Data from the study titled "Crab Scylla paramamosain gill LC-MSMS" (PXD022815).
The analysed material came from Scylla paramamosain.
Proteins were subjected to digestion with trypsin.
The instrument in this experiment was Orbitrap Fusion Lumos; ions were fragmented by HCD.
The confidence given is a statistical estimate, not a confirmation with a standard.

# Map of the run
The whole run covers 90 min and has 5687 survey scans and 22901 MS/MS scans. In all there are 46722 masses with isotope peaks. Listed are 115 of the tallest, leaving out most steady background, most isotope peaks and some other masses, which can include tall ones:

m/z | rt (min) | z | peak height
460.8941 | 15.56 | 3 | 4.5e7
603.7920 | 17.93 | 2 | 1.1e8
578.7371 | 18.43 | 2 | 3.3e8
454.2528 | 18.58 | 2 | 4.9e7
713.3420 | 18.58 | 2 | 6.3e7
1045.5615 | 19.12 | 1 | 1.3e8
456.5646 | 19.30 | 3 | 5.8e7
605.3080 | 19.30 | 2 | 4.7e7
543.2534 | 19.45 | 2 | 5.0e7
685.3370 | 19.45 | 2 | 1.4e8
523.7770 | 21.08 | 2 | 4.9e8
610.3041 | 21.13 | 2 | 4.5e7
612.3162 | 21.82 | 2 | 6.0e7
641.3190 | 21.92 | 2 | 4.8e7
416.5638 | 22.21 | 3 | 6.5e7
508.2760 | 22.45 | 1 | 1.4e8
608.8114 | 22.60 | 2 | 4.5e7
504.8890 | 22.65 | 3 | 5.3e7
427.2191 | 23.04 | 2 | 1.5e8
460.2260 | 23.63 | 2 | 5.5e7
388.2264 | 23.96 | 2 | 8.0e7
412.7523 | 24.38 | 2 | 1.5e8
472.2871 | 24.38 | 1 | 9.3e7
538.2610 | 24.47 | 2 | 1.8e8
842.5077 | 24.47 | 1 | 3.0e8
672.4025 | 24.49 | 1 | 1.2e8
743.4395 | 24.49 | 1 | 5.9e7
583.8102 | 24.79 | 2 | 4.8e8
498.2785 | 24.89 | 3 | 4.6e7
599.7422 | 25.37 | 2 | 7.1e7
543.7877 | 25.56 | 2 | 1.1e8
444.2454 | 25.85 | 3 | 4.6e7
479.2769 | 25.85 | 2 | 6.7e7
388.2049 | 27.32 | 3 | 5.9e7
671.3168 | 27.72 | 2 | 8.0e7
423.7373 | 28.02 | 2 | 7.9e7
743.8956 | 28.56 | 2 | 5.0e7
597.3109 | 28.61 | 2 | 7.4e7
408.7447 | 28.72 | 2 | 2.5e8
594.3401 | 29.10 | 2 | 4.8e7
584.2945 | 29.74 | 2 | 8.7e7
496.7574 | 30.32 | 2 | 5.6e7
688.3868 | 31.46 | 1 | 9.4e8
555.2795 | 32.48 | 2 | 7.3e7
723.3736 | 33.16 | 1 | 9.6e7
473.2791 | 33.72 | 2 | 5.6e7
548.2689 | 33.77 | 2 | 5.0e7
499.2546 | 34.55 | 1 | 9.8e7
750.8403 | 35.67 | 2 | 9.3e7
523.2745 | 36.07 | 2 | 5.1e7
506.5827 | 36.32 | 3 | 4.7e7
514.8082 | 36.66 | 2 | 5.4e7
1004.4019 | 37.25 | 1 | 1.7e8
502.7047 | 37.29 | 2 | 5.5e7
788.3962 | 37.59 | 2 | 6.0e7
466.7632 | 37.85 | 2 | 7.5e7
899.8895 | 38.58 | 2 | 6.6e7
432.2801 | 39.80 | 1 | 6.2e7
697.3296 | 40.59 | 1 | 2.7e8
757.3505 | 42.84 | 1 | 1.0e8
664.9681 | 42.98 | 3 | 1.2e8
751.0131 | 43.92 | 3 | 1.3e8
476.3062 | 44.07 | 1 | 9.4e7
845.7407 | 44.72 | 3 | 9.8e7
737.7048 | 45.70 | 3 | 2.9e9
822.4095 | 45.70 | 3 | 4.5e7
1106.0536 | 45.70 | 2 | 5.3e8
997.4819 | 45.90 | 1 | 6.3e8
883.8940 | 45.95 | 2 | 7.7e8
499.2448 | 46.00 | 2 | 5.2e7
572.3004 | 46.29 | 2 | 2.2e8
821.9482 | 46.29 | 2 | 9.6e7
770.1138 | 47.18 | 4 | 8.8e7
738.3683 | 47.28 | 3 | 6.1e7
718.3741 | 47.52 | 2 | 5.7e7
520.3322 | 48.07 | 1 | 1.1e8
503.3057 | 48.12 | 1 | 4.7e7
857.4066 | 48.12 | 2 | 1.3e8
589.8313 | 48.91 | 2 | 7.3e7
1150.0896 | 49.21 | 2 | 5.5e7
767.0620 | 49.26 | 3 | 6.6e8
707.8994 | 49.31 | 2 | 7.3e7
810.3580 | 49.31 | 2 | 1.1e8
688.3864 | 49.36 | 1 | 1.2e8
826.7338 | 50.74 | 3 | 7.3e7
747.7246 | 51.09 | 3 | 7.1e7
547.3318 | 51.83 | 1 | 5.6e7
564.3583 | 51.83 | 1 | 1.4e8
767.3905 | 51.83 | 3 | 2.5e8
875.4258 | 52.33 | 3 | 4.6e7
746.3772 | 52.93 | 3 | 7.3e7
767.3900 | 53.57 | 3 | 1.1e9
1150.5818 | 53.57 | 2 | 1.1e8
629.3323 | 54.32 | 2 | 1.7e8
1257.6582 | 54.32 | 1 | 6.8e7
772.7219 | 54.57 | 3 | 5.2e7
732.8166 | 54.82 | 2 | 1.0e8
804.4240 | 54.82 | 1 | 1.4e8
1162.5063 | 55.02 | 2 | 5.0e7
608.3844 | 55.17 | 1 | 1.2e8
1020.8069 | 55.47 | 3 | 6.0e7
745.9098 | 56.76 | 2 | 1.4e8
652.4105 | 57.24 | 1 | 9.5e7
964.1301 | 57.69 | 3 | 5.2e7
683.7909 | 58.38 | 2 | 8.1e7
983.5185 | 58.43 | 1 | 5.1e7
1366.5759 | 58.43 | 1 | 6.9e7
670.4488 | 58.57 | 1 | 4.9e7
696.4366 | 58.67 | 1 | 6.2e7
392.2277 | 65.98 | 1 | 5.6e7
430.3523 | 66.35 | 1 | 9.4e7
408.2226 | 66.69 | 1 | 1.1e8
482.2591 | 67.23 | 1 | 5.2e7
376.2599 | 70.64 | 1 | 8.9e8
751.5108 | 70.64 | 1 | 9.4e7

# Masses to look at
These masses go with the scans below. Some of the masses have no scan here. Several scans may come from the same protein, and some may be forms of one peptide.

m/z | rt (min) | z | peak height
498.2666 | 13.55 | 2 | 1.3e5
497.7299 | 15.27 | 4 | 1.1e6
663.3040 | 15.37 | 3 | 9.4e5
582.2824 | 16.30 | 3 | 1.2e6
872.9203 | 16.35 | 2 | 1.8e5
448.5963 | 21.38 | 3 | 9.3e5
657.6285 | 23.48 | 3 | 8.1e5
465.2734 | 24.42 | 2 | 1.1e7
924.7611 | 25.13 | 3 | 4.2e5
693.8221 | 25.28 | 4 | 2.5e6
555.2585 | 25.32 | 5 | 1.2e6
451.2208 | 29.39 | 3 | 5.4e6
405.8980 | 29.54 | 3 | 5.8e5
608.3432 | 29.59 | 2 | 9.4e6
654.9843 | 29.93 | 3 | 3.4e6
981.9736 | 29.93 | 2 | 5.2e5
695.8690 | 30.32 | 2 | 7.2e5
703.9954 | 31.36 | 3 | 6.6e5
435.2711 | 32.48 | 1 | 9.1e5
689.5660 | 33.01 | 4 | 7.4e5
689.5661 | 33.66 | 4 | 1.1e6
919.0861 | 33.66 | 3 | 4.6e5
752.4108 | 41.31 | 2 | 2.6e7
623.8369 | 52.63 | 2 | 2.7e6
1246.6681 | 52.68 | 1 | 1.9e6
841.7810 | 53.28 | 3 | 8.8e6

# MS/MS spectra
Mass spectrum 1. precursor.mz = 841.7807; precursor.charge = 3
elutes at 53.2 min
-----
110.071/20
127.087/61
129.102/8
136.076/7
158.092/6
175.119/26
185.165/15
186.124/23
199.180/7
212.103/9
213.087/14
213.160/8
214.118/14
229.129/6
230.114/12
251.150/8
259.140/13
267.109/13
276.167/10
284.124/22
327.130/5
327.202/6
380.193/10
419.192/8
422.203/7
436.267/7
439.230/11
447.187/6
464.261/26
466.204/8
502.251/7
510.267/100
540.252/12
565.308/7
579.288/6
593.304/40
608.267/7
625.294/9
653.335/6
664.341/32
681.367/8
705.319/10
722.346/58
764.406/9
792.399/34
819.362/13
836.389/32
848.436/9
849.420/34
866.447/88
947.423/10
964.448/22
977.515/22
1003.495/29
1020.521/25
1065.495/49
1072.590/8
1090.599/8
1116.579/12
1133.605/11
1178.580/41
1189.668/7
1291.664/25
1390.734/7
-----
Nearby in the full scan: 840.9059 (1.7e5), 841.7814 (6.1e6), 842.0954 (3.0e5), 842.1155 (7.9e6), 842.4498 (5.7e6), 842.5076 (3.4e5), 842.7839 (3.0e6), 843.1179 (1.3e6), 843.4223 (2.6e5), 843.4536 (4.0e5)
Labelled peaks: no ion series assigned
Possible peptides: no reliable match

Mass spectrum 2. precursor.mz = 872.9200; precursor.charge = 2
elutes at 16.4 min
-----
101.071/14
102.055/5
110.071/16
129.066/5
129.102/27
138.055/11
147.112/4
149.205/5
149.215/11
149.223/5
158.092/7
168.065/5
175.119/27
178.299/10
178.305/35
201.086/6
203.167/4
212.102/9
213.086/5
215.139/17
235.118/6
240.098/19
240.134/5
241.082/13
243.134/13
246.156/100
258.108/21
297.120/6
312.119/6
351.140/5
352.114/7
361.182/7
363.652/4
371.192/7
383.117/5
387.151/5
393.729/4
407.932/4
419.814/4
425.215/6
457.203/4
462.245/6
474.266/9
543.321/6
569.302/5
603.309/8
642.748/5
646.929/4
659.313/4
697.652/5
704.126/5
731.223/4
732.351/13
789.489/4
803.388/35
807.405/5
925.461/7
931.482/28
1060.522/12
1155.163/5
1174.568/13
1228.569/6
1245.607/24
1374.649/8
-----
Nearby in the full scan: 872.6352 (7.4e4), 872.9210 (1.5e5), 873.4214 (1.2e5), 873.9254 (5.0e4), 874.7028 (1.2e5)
Labelled peaks: 175.12 -> y1; 246.16 -> y2; 361.18 -> y3; 474.27 -> y4; 603.31 -> y5; 732.35 -> y6; 803.39 -> y7; 931.48 -> y8; 1060.52 -> y9; 1174.57 -> y10; 1245.61 -> y11; 1374.65 -> y12; 243.13 -> b2; 371.19 -> b3; 158.09 -> y1-NH3; 1228.57 -> y11-NH3; 215.14 -> a2; 201.09 -> int. EA; 240.10 -> int. EQ-H2O; 258.11 -> int. EQ; 387.15 -> int. EQE; 101.07 -> imm(Q); 102.06 -> imm(E)
Possible peptides:
  IEQEANEKAEEIDAR [0.99]
From: Uncharacterized protein (O3P69_015884, A0AAW0T7W8)

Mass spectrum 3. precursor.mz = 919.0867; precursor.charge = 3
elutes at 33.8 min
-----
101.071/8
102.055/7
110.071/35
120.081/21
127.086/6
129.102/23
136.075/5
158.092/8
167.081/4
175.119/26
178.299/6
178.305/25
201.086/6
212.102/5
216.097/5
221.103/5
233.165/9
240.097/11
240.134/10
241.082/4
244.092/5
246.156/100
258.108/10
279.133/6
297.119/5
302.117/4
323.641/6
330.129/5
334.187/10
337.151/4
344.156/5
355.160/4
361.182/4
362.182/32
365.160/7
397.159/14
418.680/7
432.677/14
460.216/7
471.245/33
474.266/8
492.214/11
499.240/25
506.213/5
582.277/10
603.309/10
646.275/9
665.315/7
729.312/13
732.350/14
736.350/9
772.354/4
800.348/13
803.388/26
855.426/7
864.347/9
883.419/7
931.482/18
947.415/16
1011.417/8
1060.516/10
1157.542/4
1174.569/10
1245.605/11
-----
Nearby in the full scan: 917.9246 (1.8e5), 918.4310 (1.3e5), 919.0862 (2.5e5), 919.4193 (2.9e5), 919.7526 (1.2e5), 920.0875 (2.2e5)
Compared with scan 2, this peptide measures about 1010.41 Da heavier. The peaks in common include scan 2's y4, y5, y6, y7, y8, y9, y10 and y11.
Labelled peaks: 175.12 -> y1; 246.16 -> y2; 361.18 -> y3; 474.27 -> y4; 603.31 -> y5; 732.35 -> y6; 803.39 -> y7; 931.48 -> y8; 1060.52 -> y9; 1174.57 -> y10; 1245.61 -> y11; 362.18 -> b3; 499.24 -> b4; 646.28 -> b5; 323.64 -> b5++; 397.16 -> b6++; 864.35 -> b7; 432.68 -> b7++; 1011.42 -> b8; 506.21 -> b8++; 158.09 -> y1-NH3; 344.16 -> y3-NH3; 1157.54 -> y10-NH3; 582.28 -> b5-CH4SO; 729.31 -> b6-CH4SO; 800.35 -> b7-CH4SO; 947.42 -> b8-CH4SO; 334.19 -> a3; 471.25 -> a4; 201.09 -> int. EA; 216.10 -> int. NE-CO; 240.10 -> int. EQ-H2O; 244.09 -> int. NE; 258.11 -> int. EQ; 330.13 -> int. AEE; 101.07 -> imm(Q); 102.06 -> imm(E); 110.07 -> imm(H); 120.08 -> imm(F)
Possible peptides:
  [Gln->pyro-Glu]-QIHHM[Oxidation]M[Oxidation]AFIEQEANEKAEEIDAR [0.99]
From: Uncharacterized protein (O3P69_015884, A0AAW0T7W8)

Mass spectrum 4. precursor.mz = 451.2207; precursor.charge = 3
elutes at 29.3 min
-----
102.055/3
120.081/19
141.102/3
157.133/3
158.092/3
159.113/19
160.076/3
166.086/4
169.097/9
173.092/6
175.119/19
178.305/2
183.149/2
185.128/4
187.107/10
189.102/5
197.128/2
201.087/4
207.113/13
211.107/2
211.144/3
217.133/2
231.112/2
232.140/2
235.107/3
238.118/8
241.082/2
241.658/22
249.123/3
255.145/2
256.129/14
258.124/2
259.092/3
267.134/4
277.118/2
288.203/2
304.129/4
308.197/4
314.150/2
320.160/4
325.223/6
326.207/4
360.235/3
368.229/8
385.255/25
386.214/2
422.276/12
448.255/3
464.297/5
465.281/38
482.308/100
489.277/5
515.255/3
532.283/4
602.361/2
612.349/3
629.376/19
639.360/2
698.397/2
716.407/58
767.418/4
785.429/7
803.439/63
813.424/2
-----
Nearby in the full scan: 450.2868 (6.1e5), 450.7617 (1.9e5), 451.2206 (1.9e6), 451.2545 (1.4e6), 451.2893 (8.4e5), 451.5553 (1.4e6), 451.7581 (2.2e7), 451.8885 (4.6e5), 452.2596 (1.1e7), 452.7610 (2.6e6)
Labelled peaks: no ion series assigned
Possible peptides: no confident match

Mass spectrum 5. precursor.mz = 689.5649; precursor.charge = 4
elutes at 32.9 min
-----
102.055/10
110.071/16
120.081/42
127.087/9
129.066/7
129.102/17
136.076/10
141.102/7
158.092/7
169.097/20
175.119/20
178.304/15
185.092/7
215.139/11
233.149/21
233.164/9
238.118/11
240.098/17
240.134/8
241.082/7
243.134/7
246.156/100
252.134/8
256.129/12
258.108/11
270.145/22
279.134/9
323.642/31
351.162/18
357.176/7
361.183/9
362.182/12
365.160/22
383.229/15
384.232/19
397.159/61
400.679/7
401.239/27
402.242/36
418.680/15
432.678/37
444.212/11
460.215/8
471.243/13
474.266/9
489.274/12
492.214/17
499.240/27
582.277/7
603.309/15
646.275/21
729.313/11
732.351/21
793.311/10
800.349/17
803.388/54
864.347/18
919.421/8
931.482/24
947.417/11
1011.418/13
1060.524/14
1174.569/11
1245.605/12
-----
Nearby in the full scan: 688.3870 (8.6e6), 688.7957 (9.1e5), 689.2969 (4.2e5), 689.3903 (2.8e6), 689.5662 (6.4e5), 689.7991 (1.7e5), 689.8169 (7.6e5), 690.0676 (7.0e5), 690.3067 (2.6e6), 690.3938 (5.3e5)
The same neutral mass as scan 3, in a different charge state. The peaks in common include that scan's y4, y5, y6, y7, y8, y9, y10 and y11.
Labelled peaks: 175.12 -> y1; 246.16 -> y2; 361.18 -> y3; 474.27 -> y4; 603.31 -> y5; 732.35 -> y6; 803.39 -> y7; 931.48 -> y8; 1060.52 -> y9; 1174.57 -> y10; 1245.61 -> y11; 582.28 -> y15+++; 362.18 -> b3; 499.24 -> b4; 646.28 -> b5; 323.64 -> b5++; 793.31 -> b6; 397.16 -> b6++; 864.35 -> b7; 432.68 -> b7++; 1011.42 -> b8; 158.09 -> y1-NH3; 729.31 -> b6-CH4SO; 800.35 -> b7-CH4SO; 947.42 -> b8-CH4SO; 471.24 -> a4; 215.14 -> int. IE-CO; 240.10 -> int. EQ-H2O; 243.13 -> int. IE; 258.11 -> int. EQ; 102.06 -> imm(E); 110.07 -> imm(H); 120.08 -> imm(F)
Possible peptides:
  [Gln->pyro-Glu]-QIHHM[Oxidation]M[Oxidation]AFIEQEANEKAEEIDAR [0.99]
From: Uncharacterized protein (O3P69_015884, A0AAW0T7W8)

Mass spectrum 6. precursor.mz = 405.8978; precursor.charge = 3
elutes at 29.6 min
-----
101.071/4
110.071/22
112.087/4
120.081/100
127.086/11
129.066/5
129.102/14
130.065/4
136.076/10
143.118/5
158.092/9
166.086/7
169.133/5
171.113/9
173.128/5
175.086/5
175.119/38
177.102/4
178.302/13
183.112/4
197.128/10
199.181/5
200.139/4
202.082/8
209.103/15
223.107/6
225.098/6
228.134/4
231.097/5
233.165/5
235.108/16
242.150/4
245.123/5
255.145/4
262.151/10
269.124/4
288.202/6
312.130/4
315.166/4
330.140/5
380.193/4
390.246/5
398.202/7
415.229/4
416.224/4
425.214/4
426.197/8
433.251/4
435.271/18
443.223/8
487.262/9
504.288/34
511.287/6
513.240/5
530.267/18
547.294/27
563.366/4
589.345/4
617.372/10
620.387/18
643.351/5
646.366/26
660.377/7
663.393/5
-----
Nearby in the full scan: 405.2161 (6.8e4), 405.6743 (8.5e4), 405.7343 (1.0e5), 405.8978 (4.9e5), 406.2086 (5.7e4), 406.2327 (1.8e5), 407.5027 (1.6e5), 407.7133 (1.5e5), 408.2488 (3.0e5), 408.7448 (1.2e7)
Labelled peaks: 175.12 -> y1; 262.15 -> y2; 433.25 -> y3; 547.29 -> y4; 660.38 -> y5; 171.11 -> b2; 242.15 -> b3; 443.22 -> b5; 158.09 -> y1-NH3; 245.12 -> y2-NH3; 416.22 -> y3-NH3; 530.27 -> y4-NH3; 643.35 -> y5-NH3; 425.21 -> b5-H2O; 426.20 -> b5-NH3; 143.12 -> a2; 415.23 -> a5; 315.17 -> int. SNL; 330.14 -> int. GASN; 112.09 -> imm(R-NH3)
Possible peptides:
  IGASNLLNK[Carbamyl]SR [0.90]
From: Uncharacterized protein (O3P69_015884, A0AAW0T7W8)

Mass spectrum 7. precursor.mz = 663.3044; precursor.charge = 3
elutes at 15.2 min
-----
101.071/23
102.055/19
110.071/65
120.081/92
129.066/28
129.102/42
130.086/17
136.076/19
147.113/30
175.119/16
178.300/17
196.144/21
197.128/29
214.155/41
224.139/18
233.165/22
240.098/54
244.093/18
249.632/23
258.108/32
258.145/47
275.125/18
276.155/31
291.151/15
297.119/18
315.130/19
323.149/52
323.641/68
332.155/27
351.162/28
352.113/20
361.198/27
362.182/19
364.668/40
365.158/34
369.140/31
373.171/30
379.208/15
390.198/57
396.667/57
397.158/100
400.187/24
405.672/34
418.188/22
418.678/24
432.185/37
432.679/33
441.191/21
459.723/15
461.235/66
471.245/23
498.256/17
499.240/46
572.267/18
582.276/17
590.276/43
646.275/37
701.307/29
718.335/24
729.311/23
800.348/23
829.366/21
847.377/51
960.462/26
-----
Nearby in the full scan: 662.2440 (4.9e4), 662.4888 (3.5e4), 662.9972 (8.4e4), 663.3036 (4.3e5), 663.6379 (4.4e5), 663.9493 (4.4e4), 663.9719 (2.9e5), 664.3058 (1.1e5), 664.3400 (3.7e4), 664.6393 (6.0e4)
Labelled peaks: 147.11 -> y1; 276.16 -> y2; 390.20 -> y3; 461.24 -> y4; 590.28 -> y5; 718.34 -> y6; 847.38 -> y7; 960.46 -> y8; 379.21 -> b3; 332.16 -> b5++; 405.67 -> b6++; 441.19 -> b7++; 129.10 -> y1-H2O; 130.09 -> y1-NH3; 258.15 -> y2-H2O; 373.17 -> y3-NH3; 572.27 -> y5-H2O; 701.31 -> y6-NH3; 351.16 -> y6-NH3++; 829.37 -> y7-H2O; 224.14 -> b2-H2O; 361.20 -> b3-H2O; 362.18 -> b3-NH3; 498.26 -> b4-H2O; 499.24 -> b4-NH3; 249.63 -> b4-H2O++; 646.28 -> b5-NH3; 323.15 -> b5-H2O++; 323.64 -> b5-NH3++; 396.67 -> b6-H2O++; 397.16 -> b6-NH3++; 432.19 -> b7-H2O++; 432.68 -> b7-NH3++; 101.07 -> a1; 214.16 -> a2; 240.10 -> int. EQ-H2O; 244.09 -> int. NE; 258.11 -> int. EQ; 275.13 -> int. HH; 297.12 -> int. EAN-H2O; 315.13 -> int. EAN; 102.06 -> imm(E); 110.07 -> imm(H); 120.08 -> imm(F)
Possible peptides:
  QIHHM[Oxidation]M[Oxidation]AFIEQEANEK [0.99]
From: Uncharacterized protein (O3P69_015884, A0AAW0T7W8)

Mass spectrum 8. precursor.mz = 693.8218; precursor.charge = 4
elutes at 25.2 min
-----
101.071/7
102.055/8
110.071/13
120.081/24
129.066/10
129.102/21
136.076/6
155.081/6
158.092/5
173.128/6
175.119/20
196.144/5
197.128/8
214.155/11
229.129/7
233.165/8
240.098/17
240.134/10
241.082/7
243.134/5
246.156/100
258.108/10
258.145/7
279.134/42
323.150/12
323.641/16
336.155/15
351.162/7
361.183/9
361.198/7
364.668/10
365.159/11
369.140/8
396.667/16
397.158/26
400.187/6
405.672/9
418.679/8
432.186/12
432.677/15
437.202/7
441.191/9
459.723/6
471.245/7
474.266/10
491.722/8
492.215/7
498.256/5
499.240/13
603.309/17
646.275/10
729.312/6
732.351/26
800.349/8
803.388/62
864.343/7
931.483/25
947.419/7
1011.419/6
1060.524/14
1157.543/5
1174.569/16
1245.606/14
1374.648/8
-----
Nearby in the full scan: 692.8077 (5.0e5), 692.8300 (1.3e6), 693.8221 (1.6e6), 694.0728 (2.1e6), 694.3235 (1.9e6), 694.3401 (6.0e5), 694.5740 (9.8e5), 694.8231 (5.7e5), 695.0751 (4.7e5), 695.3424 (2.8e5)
Against scan 3, this peptide measures about 17.02 Da heavier. Shared peaks include scan 3's y4, y5, y6, y7, y8, y9, y10 and y11. Shifted by that mass, divided by the ion's charge: scan 3's b6++ to 405.67, b7++ to 441.19.
Labelled peaks: 175.12 -> y1; 246.16 -> y2; 361.18 -> y3; 474.27 -> y4; 603.31 -> y5; 732.35 -> y6; 803.39 -> y7; 931.48 -> y8; 1060.52 -> y9; 1174.57 -> y10; 1245.61 -> y11; 1374.65 -> y12; 405.67 -> b6++; 441.19 -> b7++; 158.09 -> y1-NH3; 229.13 -> y2-NH3; 1157.54 -> y10-NH3; 361.20 -> b3-H2O; 498.26 -> b4-H2O; 499.24 -> b4-NH3; 646.28 -> b5-NH3; 323.15 -> b5-H2O++; 323.64 -> b5-NH3++; 396.67 -> b6-H2O++; 397.16 -> b6-NH3++; 864.34 -> b7-NH3; 432.19 -> b7-H2O++; 432.68 -> b7-NH3++; 1011.42 -> b8-NH3; 101.07 -> a1; 214.16 -> a2; 240.10 -> int. EQ-H2O; 240.13 -> int. EK-H2O; 243.13 -> int. IE; 258.11 -> int. EQ; 258.15 -> int. EK; 102.06 -> imm(E); 110.07 -> imm(H); 120.08 -> imm(F)
Possible peptides:
  QIHHM[Oxidation]M[Oxidation]AFIEQEANEKAEEIDAR [0.99]
From: Uncharacterized protein (O3P69_015884, A0AAW0T7W8)

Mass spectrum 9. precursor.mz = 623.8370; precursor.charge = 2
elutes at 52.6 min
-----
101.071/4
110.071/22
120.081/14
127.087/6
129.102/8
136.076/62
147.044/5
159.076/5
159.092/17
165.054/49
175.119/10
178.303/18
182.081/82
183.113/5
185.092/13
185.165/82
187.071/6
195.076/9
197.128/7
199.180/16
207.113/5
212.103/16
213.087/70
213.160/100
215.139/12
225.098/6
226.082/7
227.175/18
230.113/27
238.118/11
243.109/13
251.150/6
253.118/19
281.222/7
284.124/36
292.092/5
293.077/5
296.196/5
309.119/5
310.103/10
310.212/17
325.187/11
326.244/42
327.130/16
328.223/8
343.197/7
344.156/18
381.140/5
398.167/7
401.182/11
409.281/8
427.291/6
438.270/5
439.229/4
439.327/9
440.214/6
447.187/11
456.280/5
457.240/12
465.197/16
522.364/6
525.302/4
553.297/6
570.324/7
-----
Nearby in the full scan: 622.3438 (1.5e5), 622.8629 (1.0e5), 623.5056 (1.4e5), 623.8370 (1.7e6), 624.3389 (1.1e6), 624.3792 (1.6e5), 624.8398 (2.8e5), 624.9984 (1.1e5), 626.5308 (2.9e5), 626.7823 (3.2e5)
Labelled peaks: 182.08 -> y1; 253.12 -> y2; 465.20 -> y4; 213.16 -> b2; 326.24 -> b3; 439.33 -> b4; 447.19 -> y4-H2O; 522.36 -> b5-H2O; 185.17 -> a2; 159.08 -> int. DA-CO; 185.09 -> int. PD-CO; 187.07 -> int. DA; 197.13 -> int. LT-H2O; 199.18 -> int. IL-CO; 212.10 -> int. NP; 213.09 -> int. PD; 215.14 -> int. LT; 227.18 -> int. IL; 230.11 -> int. TQ; 243.11 -> int. QN; 284.12 -> int. PDA; 310.21 -> int. ILT-H2O; 325.19 -> int. LTQ-H2O; 327.13 -> int. NPD; 328.22 -> int. ILT; 343.20 -> int. LTQ; 344.16 -> int. TQN; 398.17 -> int. NPDA; 427.29 -> int. VILT; 456.28 -> int. ILTQ; 457.24 -> int. LTQN; 101.07 -> imm(Q); 136.08 -> imm(Y)
Possible peptides:
  LVILTQNPDAY [0.99]
From: Uncharacterized protein (O3P69_015884, A0AAW0T7W8)

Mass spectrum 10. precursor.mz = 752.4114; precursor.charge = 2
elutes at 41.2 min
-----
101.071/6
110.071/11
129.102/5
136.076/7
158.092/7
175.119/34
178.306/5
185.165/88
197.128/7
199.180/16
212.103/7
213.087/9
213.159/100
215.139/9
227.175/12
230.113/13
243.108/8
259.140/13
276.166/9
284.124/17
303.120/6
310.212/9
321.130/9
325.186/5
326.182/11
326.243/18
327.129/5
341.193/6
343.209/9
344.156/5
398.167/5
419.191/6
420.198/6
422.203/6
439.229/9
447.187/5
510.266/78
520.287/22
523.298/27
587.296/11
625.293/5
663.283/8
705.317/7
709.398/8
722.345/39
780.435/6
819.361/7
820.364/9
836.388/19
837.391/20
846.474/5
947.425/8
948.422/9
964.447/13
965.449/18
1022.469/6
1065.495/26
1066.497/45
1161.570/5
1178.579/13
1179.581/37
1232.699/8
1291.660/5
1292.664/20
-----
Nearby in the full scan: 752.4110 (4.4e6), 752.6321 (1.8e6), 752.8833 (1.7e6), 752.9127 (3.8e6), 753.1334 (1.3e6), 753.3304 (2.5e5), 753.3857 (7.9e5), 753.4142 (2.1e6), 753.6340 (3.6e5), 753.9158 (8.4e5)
Relative to scan 9, the neutral mass is about 257.15 Da heavier. The peaks in common include that scan's b2 and b3. Moved by the same mass: scan 9's y1 to 439.23 (y3 here), y2 to 510.27 (y4 here), y4 to 722.35 (y6 here).
Labelled peaks: 175.12 -> y1; 276.17 -> y2; 439.23 -> y3; 510.27 -> y4; 625.29 -> y5; 722.35 -> y6; 836.39 -> y7; 964.45 -> y8; 1065.50 -> y9; 1178.58 -> y10; 1291.66 -> y11; 213.16 -> b2; 326.24 -> b3; 158.09 -> y1-NH3; 259.14 -> y2-NH3; 422.20 -> y3-NH3; 705.32 -> y6-NH3; 819.36 -> y7-NH3; 947.43 -> y8-NH3; 185.17 -> a2; 197.13 -> int. LT-H2O; 199.18 -> int. IL-CO; 212.10 -> int. NP; 213.09 -> int. PD; 215.14 -> int. LT; 227.18 -> int. IL; 230.11 -> int. TQ; 243.11 -> int. QN; 284.12 -> int. PDA; 327.13 -> int. NPD; 344.16 -> int. TQN; 398.17 -> int. NPDA; 447.19 -> int. PDAY; 101.07 -> imm(Q); 136.08 -> imm(Y); 837.39 -> y7 isotope; 948.42 -> y8-NH3 isotope
Possible peptides:
  LVILTQNPDAYTR [0.99]
From: Uncharacterized protein (O3P69_015884, A0AAW0T7W8)

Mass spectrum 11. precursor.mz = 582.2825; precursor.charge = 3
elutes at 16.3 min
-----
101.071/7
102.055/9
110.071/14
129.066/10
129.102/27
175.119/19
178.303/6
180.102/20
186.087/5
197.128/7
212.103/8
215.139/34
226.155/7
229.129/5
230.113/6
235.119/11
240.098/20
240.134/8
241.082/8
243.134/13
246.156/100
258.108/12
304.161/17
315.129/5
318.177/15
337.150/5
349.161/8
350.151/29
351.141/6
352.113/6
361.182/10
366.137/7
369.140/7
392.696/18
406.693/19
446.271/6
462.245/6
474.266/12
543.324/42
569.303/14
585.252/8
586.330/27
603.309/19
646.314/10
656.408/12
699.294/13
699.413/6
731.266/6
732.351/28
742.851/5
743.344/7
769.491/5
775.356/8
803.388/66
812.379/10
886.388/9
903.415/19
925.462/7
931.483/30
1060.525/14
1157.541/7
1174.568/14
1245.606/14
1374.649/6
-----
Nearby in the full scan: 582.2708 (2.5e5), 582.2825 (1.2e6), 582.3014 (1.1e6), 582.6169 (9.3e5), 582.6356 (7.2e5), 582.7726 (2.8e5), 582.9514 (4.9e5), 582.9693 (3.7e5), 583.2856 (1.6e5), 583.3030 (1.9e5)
Same neutral mass as scan 2, at another charge and at about the same time. Shared peaks include scan 2's y5, y6, y7, y8, y9, y10, y11 and y12.
Labelled peaks: 175.12 -> y1; 246.16 -> y2; 361.18 -> y3; 474.27 -> y4; 603.31 -> y5; 732.35 -> y6; 803.39 -> y7; 931.48 -> y8; 1060.53 -> y9; 1174.57 -> y10; 1245.61 -> y11; 1374.65 -> y12; 243.13 -> b2; 229.13 -> y2-NH3; 1157.54 -> y10-NH3; 742.85 -> y13-H2O++; 743.34 -> y13-NH3++; 215.14 -> a2; 186.09 -> int. AN; 230.11 -> int. EQ-CO; 240.10 -> int. EQ-H2O; 258.11 -> int. EQ; 315.13 -> int. EAN; 101.07 -> imm(Q); 102.06 -> imm(E)
Possible peptides:
  IEQEANEKAEEIDAR [0.99]
From: Uncharacterized protein (O3P69_015884, A0AAW0T7W8)

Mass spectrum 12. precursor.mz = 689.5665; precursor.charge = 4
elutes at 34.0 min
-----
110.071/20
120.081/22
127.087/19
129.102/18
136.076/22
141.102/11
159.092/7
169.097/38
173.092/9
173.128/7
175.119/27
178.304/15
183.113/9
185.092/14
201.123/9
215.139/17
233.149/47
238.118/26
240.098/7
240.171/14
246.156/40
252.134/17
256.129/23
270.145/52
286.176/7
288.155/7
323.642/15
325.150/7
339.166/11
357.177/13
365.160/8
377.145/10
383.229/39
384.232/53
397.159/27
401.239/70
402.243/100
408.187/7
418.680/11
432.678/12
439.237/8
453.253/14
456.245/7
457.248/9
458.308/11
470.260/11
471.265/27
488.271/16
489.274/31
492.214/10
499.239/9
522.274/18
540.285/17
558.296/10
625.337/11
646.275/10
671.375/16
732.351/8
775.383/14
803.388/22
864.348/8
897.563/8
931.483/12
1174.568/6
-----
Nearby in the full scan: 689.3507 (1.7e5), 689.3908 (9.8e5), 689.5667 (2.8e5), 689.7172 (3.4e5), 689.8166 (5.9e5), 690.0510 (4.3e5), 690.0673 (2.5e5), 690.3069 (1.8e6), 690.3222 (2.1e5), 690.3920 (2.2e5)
Same neutral mass as scan 3, at another charge and at about the same time. Shared peaks include scan 3's b7, b7++, y1, y2, y6, y7, y8 and y10.
Labelled peaks: 175.12 -> y1; 246.16 -> y2; 732.35 -> y6; 803.39 -> y7; 931.48 -> y8; 1174.57 -> y10; 499.24 -> b4; 646.28 -> b5; 323.64 -> b5++; 397.16 -> b6++; 864.35 -> b7; 432.68 -> b7++; 110.07 -> imm(H); 120.08 -> imm(F)
Possible peptides:
  [Gln->pyro-Glu]-QIHHM[Oxidation]M[Oxidation]AFIEQEANEKAEEIDAR [0.90]
From: Uncharacterized protein (O3P69_015884, A0AAW0T7W8)

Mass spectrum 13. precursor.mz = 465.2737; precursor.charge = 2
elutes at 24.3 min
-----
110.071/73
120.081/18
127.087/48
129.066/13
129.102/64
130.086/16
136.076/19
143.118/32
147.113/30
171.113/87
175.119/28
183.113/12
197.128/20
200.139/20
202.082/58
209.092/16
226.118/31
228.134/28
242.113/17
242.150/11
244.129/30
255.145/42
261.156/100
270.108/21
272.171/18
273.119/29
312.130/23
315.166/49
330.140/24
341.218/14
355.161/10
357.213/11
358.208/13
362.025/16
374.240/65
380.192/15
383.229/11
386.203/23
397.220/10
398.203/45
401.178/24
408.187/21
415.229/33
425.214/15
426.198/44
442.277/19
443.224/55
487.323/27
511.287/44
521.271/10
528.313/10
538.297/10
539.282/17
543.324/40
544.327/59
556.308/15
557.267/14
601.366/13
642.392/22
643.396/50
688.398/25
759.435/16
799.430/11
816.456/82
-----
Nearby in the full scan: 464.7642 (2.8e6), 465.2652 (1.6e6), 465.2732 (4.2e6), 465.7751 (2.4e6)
Compared with scan 6, this peptide measures about 286.14 Da lighter. The peaks in common include scan 6's b2, b3 and b5. Moved by the same mass: scan 6's y3 to 147.11 (y1 here), y4 to 261.16 (y2 here), y5 to 374.24 (y3 here).
Labelled peaks: 147.11 -> y1; 261.16 -> y2; 374.24 -> y3; 487.32 -> y4; 601.37 -> y5; 688.40 -> y6; 759.44 -> y7; 816.46 -> y8; 171.11 -> b2; 242.15 -> b3; 443.22 -> b5; 556.31 -> b6; 129.10 -> y1-H2O; 130.09 -> y1-NH3; 244.13 -> y2-NH3; 357.21 -> y3-NH3; 799.43 -> y8-NH3; 425.21 -> b5-H2O; 426.20 -> b5-NH3; 538.30 -> b6-H2O; 539.28 -> b6-NH3; 143.12 -> a2; 415.23 -> a5; 528.31 -> a6; 273.12 -> int. ASN; 315.17 -> int. SNL; 330.14 -> int. GASN; 341.22 -> int. NLL; 386.20 -> int. ASNL
Possible peptides:
  IGASNLLNK [0.99]
From: Uncharacterized protein (O3P69_015884, A0AAW0T7W8)

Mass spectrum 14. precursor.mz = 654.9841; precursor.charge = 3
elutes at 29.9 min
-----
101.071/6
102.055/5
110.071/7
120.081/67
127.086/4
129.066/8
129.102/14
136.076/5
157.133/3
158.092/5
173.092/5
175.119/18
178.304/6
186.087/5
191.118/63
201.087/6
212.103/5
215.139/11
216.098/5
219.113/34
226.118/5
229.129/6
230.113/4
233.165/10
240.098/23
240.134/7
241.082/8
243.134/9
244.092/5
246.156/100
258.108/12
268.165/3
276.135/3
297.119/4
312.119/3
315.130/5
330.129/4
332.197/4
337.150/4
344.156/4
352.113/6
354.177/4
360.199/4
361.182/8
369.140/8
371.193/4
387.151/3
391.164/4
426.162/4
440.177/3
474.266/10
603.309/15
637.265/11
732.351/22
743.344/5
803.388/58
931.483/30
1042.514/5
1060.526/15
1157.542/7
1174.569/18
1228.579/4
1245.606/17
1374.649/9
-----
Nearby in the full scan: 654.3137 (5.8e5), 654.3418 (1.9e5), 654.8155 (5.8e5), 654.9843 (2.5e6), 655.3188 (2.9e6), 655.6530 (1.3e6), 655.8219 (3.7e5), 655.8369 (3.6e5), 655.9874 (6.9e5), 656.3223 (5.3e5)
Against scan 11, this peptide measures about 218.10 Da heavier. Recurring here: scan 11's y5, y6, y7, y8, y9, y10, y11 and y12.
Labelled peaks: 175.12 -> y1; 246.16 -> y2; 361.18 -> y3; 474.27 -> y4; 603.31 -> y5; 732.35 -> y6; 803.39 -> y7; 931.48 -> y8; 1060.53 -> y9; 1174.57 -> y10; 1245.61 -> y11; 1374.65 -> y12; 219.11 -> b2; 332.20 -> b3; 158.09 -> y1-NH3; 229.13 -> y2-NH3; 344.16 -> y3-NH3; 1042.51 -> y9-H2O; 1157.54 -> y10-NH3; 1228.58 -> y11-NH3; 743.34 -> y13-NH3++; 191.12 -> a2; 173.09 -> int. EA-CO; 186.09 -> int. AN; 201.09 -> int. EA; 215.14 -> int. IE-CO; 216.10 -> int. NE-CO; 230.11 -> int. EQ-CO; 240.10 -> int. EQ-H2O; 243.13 -> int. IE; 244.09 -> int. NE; 258.11 -> int. EQ; 297.12 -> int. EAN-H2O; 312.12 -> int. AEE-H2O; 315.13 -> int. EAN; 330.13 -> int. AEE; 369.14 -> int. EQE-H2O; 371.19 -> int. IEQ; 387.15 -> int. EQE; 101.07 -> imm(Q); 102.06 -> imm(E); 120.08 -> imm(F)
Possible peptides:
  AFIEQEANEKAEEIDAR [0.99]
From: Uncharacterized protein (O3P69_015884, A0AAW0T7W8)

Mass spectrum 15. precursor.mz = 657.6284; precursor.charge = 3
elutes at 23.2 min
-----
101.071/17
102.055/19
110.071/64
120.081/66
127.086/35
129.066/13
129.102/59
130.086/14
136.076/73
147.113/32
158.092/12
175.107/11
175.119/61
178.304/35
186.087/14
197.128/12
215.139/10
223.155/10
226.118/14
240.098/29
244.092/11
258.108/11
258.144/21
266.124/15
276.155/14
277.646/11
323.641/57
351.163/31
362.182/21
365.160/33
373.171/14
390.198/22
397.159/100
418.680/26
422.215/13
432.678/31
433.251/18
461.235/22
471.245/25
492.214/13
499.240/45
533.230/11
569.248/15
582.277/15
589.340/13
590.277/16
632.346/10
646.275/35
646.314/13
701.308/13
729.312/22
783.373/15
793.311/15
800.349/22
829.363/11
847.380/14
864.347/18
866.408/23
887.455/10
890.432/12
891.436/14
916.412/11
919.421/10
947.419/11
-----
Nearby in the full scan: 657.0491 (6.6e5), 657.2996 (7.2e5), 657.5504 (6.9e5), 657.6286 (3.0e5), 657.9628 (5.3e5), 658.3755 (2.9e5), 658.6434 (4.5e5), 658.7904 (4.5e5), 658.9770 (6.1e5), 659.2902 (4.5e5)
Against scan 7, this peptide measures about 17.03 Da lighter. The peaks in common include scan 7's y1, y2, y3, y4, y5 and y7. Shifted by that mass, divided by the ion's charge: that scan's b3 to 362.18, b5++ to 323.64, b6++ to 397.16, b7++ to 432.68.
Labelled peaks: 147.11 -> y1; 276.16 -> y2; 390.20 -> y3; 461.24 -> y4; 590.28 -> y5; 847.38 -> y7; 362.18 -> b3; 499.24 -> b4; 646.28 -> b5; 323.64 -> b5++; 793.31 -> b6; 397.16 -> b6++; 864.35 -> b7; 432.68 -> b7++; 129.10 -> y1-H2O; 130.09 -> y1-NH3; 258.14 -> y2-H2O; 373.17 -> y3-NH3; 701.31 -> y6-NH3; 829.36 -> y7-H2O; 582.28 -> b5-CH4SO; 729.31 -> b6-CH4SO; 800.35 -> b7-CH4SO; 947.42 -> b8-CH4SO; 197.13 -> a2; 471.25 -> a4; 158.09 -> int. AN-CO; 186.09 -> int. AN; 240.10 -> int. EQ-H2O; 244.09 -> int. NE; 258.11 -> int. EQ; 101.07 -> imm(Q); 102.06 -> imm(E); 110.07 -> imm(H); 120.08 -> imm(F)
Possible peptides:
  [Gln->pyro-Glu]-QIHHM[Oxidation]M[Oxidation]AFIEQEANEK [0.99]
From: Uncharacterized protein (O3P69_015884, A0AAW0T7W8)

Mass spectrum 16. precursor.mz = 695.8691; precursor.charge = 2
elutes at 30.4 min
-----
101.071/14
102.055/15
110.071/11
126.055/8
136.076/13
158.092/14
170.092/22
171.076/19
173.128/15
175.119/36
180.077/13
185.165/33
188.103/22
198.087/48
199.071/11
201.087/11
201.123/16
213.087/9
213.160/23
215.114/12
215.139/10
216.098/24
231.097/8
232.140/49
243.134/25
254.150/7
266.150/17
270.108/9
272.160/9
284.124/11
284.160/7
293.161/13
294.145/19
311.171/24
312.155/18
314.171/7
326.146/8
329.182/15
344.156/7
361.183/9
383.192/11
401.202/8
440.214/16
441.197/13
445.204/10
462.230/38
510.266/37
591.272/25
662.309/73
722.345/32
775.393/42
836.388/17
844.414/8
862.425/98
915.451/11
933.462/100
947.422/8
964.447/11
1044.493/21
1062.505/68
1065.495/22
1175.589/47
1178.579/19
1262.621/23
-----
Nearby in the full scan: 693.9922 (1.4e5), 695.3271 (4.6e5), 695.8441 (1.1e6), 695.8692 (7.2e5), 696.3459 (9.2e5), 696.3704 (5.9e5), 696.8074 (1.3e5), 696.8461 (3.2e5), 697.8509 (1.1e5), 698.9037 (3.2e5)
Relative to scan 10, this peptide measures about 113.08 Da lighter. Shared peaks include scan 10's y1, y4, y6, y7, y8, y9 and y10. Moved by the same mass: scan 10's b3 to 213.16 (b2 here).
Labelled peaks: 175.12 -> y1; 510.27 -> y4; 722.35 -> y6; 836.39 -> y7; 964.45 -> y8; 1065.50 -> y9; 1178.58 -> y10; 213.16 -> b2; 158.09 -> y1-NH3; 947.42 -> y8-NH3; 185.17 -> a2; 101.07 -> imm(Q); 136.08 -> imm(Y)
Possible peptides:
  VILTQNPDAYTR [0.99]
From: Uncharacterized protein (O3P69_015884, A0AAW0T7W8)

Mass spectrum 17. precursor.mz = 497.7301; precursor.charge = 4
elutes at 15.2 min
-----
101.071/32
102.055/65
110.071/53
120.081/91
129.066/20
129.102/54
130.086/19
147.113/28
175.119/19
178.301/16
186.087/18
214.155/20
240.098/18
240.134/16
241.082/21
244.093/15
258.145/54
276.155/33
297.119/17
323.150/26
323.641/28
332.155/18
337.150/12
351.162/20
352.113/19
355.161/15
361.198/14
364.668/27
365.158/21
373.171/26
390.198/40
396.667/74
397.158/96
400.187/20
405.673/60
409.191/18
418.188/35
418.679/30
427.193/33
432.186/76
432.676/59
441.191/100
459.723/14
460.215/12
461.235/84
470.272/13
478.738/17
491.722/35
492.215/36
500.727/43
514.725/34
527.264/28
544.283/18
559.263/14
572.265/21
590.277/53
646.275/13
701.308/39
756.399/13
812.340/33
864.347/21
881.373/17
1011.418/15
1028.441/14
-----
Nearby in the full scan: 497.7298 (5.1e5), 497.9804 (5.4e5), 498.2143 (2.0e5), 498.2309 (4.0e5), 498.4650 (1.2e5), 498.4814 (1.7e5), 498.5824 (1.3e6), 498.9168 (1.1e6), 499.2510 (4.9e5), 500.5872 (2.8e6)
The same neutral mass as scan 7, at another charge and at about the same time. Recurring here: that scan's b5++, b6++, b7++, y1, y2, y3, y4 and y5.
Labelled peaks: 147.11 -> y1; 276.16 -> y2; 390.20 -> y3; 461.24 -> y4; 590.28 -> y5; 332.16 -> b5++; 405.67 -> b6++; 881.37 -> b7; 441.19 -> b7++; 1028.44 -> b8; 514.73 -> b8++; 129.10 -> y1-H2O; 130.09 -> y1-NH3; 258.15 -> y2-H2O; 373.17 -> y3-NH3; 572.27 -> y5-H2O; 701.31 -> y6-NH3; 351.16 -> y6-NH3++; 361.20 -> b3-H2O; 646.28 -> b5-NH3; 323.15 -> b5-H2O++; 323.64 -> b5-NH3++; 396.67 -> b6-H2O++; 397.16 -> b6-NH3++; 864.35 -> b7-NH3; 432.19 -> b7-H2O++; 432.68 -> b7-NH3++; 1011.42 -> b8-NH3; 101.07 -> a1; 214.16 -> a2; 186.09 -> int. AN; 244.09 -> int. NE; 102.06 -> imm(E); 110.07 -> imm(H); 120.08 -> imm(F)
Possible peptides:
  QIHHM[Oxidation]M[Oxidation]AFIEQEANEK [0.99]
From: Uncharacterized protein (O3P69_015884, A0AAW0T7W8)

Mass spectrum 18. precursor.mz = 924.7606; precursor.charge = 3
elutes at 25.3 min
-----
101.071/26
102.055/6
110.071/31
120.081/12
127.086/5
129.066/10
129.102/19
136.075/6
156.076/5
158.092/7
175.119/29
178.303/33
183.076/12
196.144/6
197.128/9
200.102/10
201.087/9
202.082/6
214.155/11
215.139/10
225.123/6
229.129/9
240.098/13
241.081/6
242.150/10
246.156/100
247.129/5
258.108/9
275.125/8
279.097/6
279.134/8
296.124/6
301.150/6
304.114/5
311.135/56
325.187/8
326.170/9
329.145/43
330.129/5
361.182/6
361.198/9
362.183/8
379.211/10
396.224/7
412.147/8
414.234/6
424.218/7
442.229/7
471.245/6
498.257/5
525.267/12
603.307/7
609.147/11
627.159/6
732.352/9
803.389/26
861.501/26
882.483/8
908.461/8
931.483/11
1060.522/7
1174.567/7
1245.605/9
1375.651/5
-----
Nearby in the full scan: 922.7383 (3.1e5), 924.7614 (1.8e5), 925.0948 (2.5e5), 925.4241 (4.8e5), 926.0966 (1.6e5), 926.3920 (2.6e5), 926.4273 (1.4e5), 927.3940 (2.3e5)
Same neutral mass as scan 8, in a different charge state and at about the same time. Recurring here: scan 8's y3, y5, y6, y7, y8, y9, y10 and y11.
Labelled peaks: 175.12 -> y1; 246.16 -> y2; 361.18 -> y3; 603.31 -> y5; 732.35 -> y6; 803.39 -> y7; 931.48 -> y8; 1060.52 -> y9; 1174.57 -> y10; 1245.61 -> y11; 242.15 -> b2; 379.21 -> b3; 158.09 -> y1-NH3; 229.13 -> y2-NH3; 225.12 -> b2-NH3; 361.20 -> b3-H2O; 362.18 -> b3-NH3; 498.26 -> b4-H2O; 101.07 -> a1; 214.16 -> a2; 183.08 -> int. EA-H2O; 201.09 -> int. EA; 240.10 -> int. EQ-H2O; 247.13 -> int. HH-CO; 258.11 -> int. EQ; 275.13 -> int. HH; 311.14 -> int. QEA-H2O; 329.15 -> int. QEA; 330.13 -> int. AEE; 102.06 -> imm(E); 110.07 -> imm(H); 120.08 -> imm(F)
Possible peptides:
  QIHHM[Oxidation]M[Oxidation]AFIEQEANEKAEEIDAR [0.99]
From: Uncharacterized protein (O3P69_015884, A0AAW0T7W8)

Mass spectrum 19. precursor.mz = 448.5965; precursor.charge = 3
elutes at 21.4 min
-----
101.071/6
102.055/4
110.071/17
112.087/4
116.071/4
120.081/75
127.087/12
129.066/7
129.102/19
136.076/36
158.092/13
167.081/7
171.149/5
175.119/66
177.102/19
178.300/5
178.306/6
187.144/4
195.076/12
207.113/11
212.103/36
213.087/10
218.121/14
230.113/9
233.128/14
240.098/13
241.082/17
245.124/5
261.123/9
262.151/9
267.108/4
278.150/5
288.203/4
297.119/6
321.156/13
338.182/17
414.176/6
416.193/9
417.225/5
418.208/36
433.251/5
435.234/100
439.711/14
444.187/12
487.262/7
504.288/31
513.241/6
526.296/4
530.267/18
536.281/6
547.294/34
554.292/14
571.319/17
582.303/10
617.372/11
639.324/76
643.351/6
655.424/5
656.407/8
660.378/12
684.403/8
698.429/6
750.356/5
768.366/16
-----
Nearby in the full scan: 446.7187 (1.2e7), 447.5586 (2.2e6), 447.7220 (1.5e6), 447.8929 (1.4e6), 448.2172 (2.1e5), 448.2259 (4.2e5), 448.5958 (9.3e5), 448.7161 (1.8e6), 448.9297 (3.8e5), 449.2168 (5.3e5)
Against scan 6, the neutral mass is about 128.10 Da heavier. Shared peaks include that scan's y1, y2, y3, y4 and y5. Shifted by that mass: that scan's b5 to 571.32 (b6 here).
Labelled peaks: 175.12 -> y1; 262.15 -> y2; 433.25 -> y3; 547.29 -> y4; 660.38 -> y5; 571.32 -> b6; 684.40 -> b7; 158.09 -> y1-NH3; 245.12 -> y2-NH3; 530.27 -> y4-NH3; 643.35 -> y5-NH3; 554.29 -> b6-NH3; 656.41 -> a7; 112.09 -> imm(R-NH3)
Possible peptides:
  KIGASNLLNK[Carbamyl]SR [0.90]
From: Uncharacterized protein (O3P69_015884, A0AAW0T7W8)

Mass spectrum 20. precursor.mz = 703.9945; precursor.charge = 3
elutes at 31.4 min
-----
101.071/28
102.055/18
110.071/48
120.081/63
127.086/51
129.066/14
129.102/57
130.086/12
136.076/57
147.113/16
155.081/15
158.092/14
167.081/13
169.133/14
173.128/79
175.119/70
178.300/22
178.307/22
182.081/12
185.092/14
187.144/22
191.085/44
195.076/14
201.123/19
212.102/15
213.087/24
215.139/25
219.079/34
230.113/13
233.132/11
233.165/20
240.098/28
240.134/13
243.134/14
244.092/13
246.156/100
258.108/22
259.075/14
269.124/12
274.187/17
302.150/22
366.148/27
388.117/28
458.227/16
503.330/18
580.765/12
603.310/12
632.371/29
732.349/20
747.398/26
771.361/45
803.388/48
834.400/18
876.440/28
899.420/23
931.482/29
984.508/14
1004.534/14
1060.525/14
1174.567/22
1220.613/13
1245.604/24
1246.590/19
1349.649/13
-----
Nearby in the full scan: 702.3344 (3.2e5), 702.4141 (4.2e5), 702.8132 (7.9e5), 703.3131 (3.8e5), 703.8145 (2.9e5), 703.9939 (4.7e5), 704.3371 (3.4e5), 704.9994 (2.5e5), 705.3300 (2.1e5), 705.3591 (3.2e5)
Compared with scan 8, this peptide measures about 662.30 Da lighter. Recurring here: scan 8's y2, y5, y6, y7, y8, y9, y10 and y11.
Labelled peaks: 175.12 -> y1; 246.16 -> y2; 603.31 -> y5; 732.35 -> y6; 803.39 -> y7; 931.48 -> y8; 1060.53 -> y9; 1174.57 -> y10; 1245.60 -> y11; 219.08 -> b2; 366.15 -> b3; 158.09 -> y1-NH3; 155.08 -> b2-CH4SO; 302.15 -> b3-CH4SO; 191.09 -> a2; 458.23 -> int. EKAE; 101.07 -> imm(Q); 102.06 -> imm(E); 120.08 -> imm(F)
Possible peptides:
  M[Oxidation]AFIEQEANEKAEEIDAR [0.99]
From: Uncharacterized protein (O3P69_015884, A0AAW0T7W8)

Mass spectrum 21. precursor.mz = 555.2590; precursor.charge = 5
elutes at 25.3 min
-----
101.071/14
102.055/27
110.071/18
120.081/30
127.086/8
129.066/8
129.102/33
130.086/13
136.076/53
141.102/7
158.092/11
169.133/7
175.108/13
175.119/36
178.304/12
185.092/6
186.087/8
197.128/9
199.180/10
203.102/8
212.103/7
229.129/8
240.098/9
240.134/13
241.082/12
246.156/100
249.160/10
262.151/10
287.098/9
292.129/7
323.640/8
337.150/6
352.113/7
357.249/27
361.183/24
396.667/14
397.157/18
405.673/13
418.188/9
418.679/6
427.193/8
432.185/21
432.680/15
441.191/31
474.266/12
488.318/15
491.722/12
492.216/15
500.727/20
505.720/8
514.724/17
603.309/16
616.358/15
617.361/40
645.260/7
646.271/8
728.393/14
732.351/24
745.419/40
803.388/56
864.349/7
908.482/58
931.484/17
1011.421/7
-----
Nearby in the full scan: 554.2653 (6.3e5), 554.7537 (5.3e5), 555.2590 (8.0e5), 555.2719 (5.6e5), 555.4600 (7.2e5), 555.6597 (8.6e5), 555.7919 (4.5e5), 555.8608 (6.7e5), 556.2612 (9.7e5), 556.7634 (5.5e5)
The same neutral mass as scan 8, at another charge and at about the same time. Shared peaks include that scan's y1, y2, y3, y4, y5, y6, y7 and y8.
Labelled peaks: 175.12 -> y1; 246.16 -> y2; 361.18 -> y3; 474.27 -> y4; 603.31 -> y5; 732.35 -> y6; 803.39 -> y7; 931.48 -> y8; 405.67 -> b6++; 441.19 -> b7++; 514.72 -> b8++; 158.09 -> y1-NH3; 229.13 -> y2-NH3; 646.27 -> b5-NH3; 323.64 -> b5-NH3++; 396.67 -> b6-H2O++; 397.16 -> b6-NH3++; 864.35 -> b7-NH3; 432.19 -> b7-H2O++; 432.68 -> b7-NH3++; 1011.42 -> b8-NH3; 505.72 -> b8-H2O++; 101.07 -> a1; 186.09 -> int. AN; 102.06 -> imm(E); 110.07 -> imm(H); 120.08 -> imm(F)
Possible peptides:
  QIHHM[Oxidation]M[Oxidation]AFIEQEANEKAEEIDAR [0.98]
From: Uncharacterized protein (O3P69_015884, A0AAW0T7W8)

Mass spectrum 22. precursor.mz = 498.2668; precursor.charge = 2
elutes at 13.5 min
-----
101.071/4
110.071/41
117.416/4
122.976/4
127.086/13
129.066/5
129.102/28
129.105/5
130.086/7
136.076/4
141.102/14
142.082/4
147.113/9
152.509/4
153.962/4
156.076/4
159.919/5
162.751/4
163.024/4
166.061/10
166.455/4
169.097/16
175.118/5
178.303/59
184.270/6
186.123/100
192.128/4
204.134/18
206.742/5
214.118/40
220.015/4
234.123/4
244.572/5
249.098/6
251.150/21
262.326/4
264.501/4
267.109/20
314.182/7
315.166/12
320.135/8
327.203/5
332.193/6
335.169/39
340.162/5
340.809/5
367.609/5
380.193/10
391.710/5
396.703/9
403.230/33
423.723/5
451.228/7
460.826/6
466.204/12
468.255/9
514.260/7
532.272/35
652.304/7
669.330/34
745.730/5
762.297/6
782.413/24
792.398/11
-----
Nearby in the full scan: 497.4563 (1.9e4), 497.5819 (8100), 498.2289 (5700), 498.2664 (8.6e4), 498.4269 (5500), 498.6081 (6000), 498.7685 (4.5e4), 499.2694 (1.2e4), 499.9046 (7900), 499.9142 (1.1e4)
Labelled peaks: 147.11 -> y1; 204.13 -> y2; 332.19 -> y3; 403.23 -> y4; 532.27 -> y5; 669.33 -> y6; 335.17 -> y6++; 782.41 -> y7; 391.71 -> y7++; 214.12 -> b2; 327.20 -> b3; 792.40 -> b7; 396.70 -> b7++; 129.10 -> y1-H2O; 130.09 -> y1-NH3; 314.18 -> y3-H2O; 315.17 -> y3-NH3; 514.26 -> y5-H2O; 652.30 -> y6-NH3; 186.12 -> a2; 249.10 -> int. HE-H2O; 251.15 -> int. LH; 267.11 -> int. HE; 380.19 -> int. LHE; 451.23 -> int. LHEA; 466.20 -> int. HEAQ; 101.07 -> imm(Q); 110.07 -> imm(H)
Possible peptides:
  NVLHEAQGK [0.99]
From: Uncharacterized protein (O3P69_015884, A0AAW0T7W8)

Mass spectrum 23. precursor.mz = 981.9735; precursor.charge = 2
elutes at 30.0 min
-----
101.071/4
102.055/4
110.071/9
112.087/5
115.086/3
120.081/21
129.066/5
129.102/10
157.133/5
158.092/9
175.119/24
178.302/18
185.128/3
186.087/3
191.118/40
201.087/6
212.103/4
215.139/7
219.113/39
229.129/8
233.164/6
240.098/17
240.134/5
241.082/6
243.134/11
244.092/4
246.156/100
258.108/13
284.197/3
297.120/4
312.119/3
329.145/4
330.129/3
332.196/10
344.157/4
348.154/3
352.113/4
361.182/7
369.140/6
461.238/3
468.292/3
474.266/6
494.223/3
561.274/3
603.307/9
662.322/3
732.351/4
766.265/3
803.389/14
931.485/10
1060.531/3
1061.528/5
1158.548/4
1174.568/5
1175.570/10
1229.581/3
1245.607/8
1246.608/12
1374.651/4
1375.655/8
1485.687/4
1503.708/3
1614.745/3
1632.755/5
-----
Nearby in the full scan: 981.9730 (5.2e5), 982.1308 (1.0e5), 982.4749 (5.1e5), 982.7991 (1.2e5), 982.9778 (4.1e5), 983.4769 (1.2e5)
The same neutral mass as scan 14, in a different charge state and at about the same time. Recurring here: that scan's y5, y6, y7, y8, y9, y10, y11 and y12.
Labelled peaks: 175.12 -> y1; 246.16 -> y2; 361.18 -> y3; 474.27 -> y4; 603.31 -> y5; 732.35 -> y6; 803.39 -> y7; 931.49 -> y8; 1060.53 -> y9; 1174.57 -> y10; 1245.61 -> y11; 1374.65 -> y12; 219.11 -> b2; 332.20 -> b3; 461.24 -> b4; 158.09 -> y1-NH3; 229.13 -> y2-NH3; 344.16 -> y3-NH3; 1485.69 -> y13-NH3; 191.12 -> a2; 186.09 -> int. AN; 201.09 -> int. EA; 215.14 -> int. IE-CO; 240.10 -> int. EQ-H2O; 243.13 -> int. IE; 244.09 -> int. NE; 258.11 -> int. EQ; 312.12 -> int. AEE-H2O; 329.15 -> int. QEA; 330.13 -> int. AEE; 101.07 -> imm(Q); 102.06 -> imm(E); 112.09 -> imm(R-NH3); 120.08 -> imm(F); 1246.61 -> y11 isotope
Possible peptides:
  AFIEQEANEKAEEIDAR [0.99]
From: Uncharacterized protein (O3P69_015884, A0AAW0T7W8)

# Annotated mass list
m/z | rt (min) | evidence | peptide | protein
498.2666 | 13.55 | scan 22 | NVLHEAQGK | Uncharacterized protein (A0AAW0T7W8)
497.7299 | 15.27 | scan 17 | QIHHM[Oxidation]M[Oxidation]AFIEQEANEK | Uncharacterized protein (A0AAW0T7W8)
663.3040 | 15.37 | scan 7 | QIHHM[Oxidation]M[Oxidation]AFIEQEANEK | Uncharacterized protein (A0AAW0T7W8)
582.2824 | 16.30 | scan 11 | IEQEANEKAEEIDAR | Uncharacterized protein (A0AAW0T7W8)
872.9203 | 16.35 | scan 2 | IEQEANEKAEEIDAR | Uncharacterized protein (A0AAW0T7W8)
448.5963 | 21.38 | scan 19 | KIGASNLLNK[Carbamyl]SR | Uncharacterized protein (A0AAW0T7W8)
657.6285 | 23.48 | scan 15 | [Gln->pyro-Glu]-QIHHM[Oxidation]M[Oxidation]AFIEQEANEK | Uncharacterized protein (A0AAW0T7W8)
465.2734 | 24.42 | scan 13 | IGASNLLNK | Uncharacterized protein (A0AAW0T7W8)
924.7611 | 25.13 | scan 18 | QIHHM[Oxidation]M[Oxidation]AFIEQEANEKAEEIDAR | Uncharacterized protein (A0AAW0T7W8)
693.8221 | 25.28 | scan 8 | QIHHM[Oxidation]M[Oxidation]AFIEQEANEKAEEIDAR | Uncharacterized protein (A0AAW0T7W8)
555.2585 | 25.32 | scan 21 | QIHHM[Oxidation]M[Oxidation]AFIEQEANEKAEEIDAR | Uncharacterized protein (A0AAW0T7W8)
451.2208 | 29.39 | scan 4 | unassigned | -
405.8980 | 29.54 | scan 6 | IGASNLLNK[Carbamyl]SR | Uncharacterized protein (A0AAW0T7W8)
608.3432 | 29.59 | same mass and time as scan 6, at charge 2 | IGASNLLNK[Carbamyl]SR | Uncharacterized protein (A0AAW0T7W8)
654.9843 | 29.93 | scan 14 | AFIEQEANEKAEEIDAR | Uncharacterized protein (A0AAW0T7W8)
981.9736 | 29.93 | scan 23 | AFIEQEANEKAEEIDAR | Uncharacterized protein (A0AAW0T7W8)
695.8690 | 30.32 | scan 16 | VILTQNPDAYTR | Uncharacterized protein (A0AAW0T7W8)
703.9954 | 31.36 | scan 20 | M[Oxidation]AFIEQEANEKAEEIDAR | Uncharacterized protein (A0AAW0T7W8)
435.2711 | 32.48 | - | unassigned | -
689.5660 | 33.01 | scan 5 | [Gln->pyro-Glu]-QIHHM[Oxidation]M[Oxidation]AFIEQEANEKAEEIDAR | Uncharacterized protein (A0AAW0T7W8)
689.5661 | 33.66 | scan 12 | [Gln->pyro-Glu]-QIHHM[Oxidation]M[Oxidation]AFIEQEANEKAEEIDAR | Uncharacterized protein (A0AAW0T7W8)
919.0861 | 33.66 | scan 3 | [Gln->pyro-Glu]-QIHHM[Oxidation]M[Oxidation]AFIEQEANEKAEEIDAR | Uncharacterized protein (A0AAW0T7W8)
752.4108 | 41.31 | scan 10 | LVILTQNPDAYTR | Uncharacterized protein (A0AAW0T7W8)
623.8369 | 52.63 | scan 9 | LVILTQNPDAY | Uncharacterized protein (A0AAW0T7W8)
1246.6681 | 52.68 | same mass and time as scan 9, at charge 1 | LVILTQNPDAY | Uncharacterized protein (A0AAW0T7W8)
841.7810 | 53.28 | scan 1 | unassigned | -

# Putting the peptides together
- Scans 2, 3, 5, 6, 7, 8, 9, 10, 11, 12, 13, 14, 15, 16, 17, 18, 19, 20, 21, 22 and 23: 12 peptides of Uncharacterized protein (O3P69_015884, A0AAW0T7W8). These scans cover residues 11-33, 69-80 and 93-114 of its 227 residues.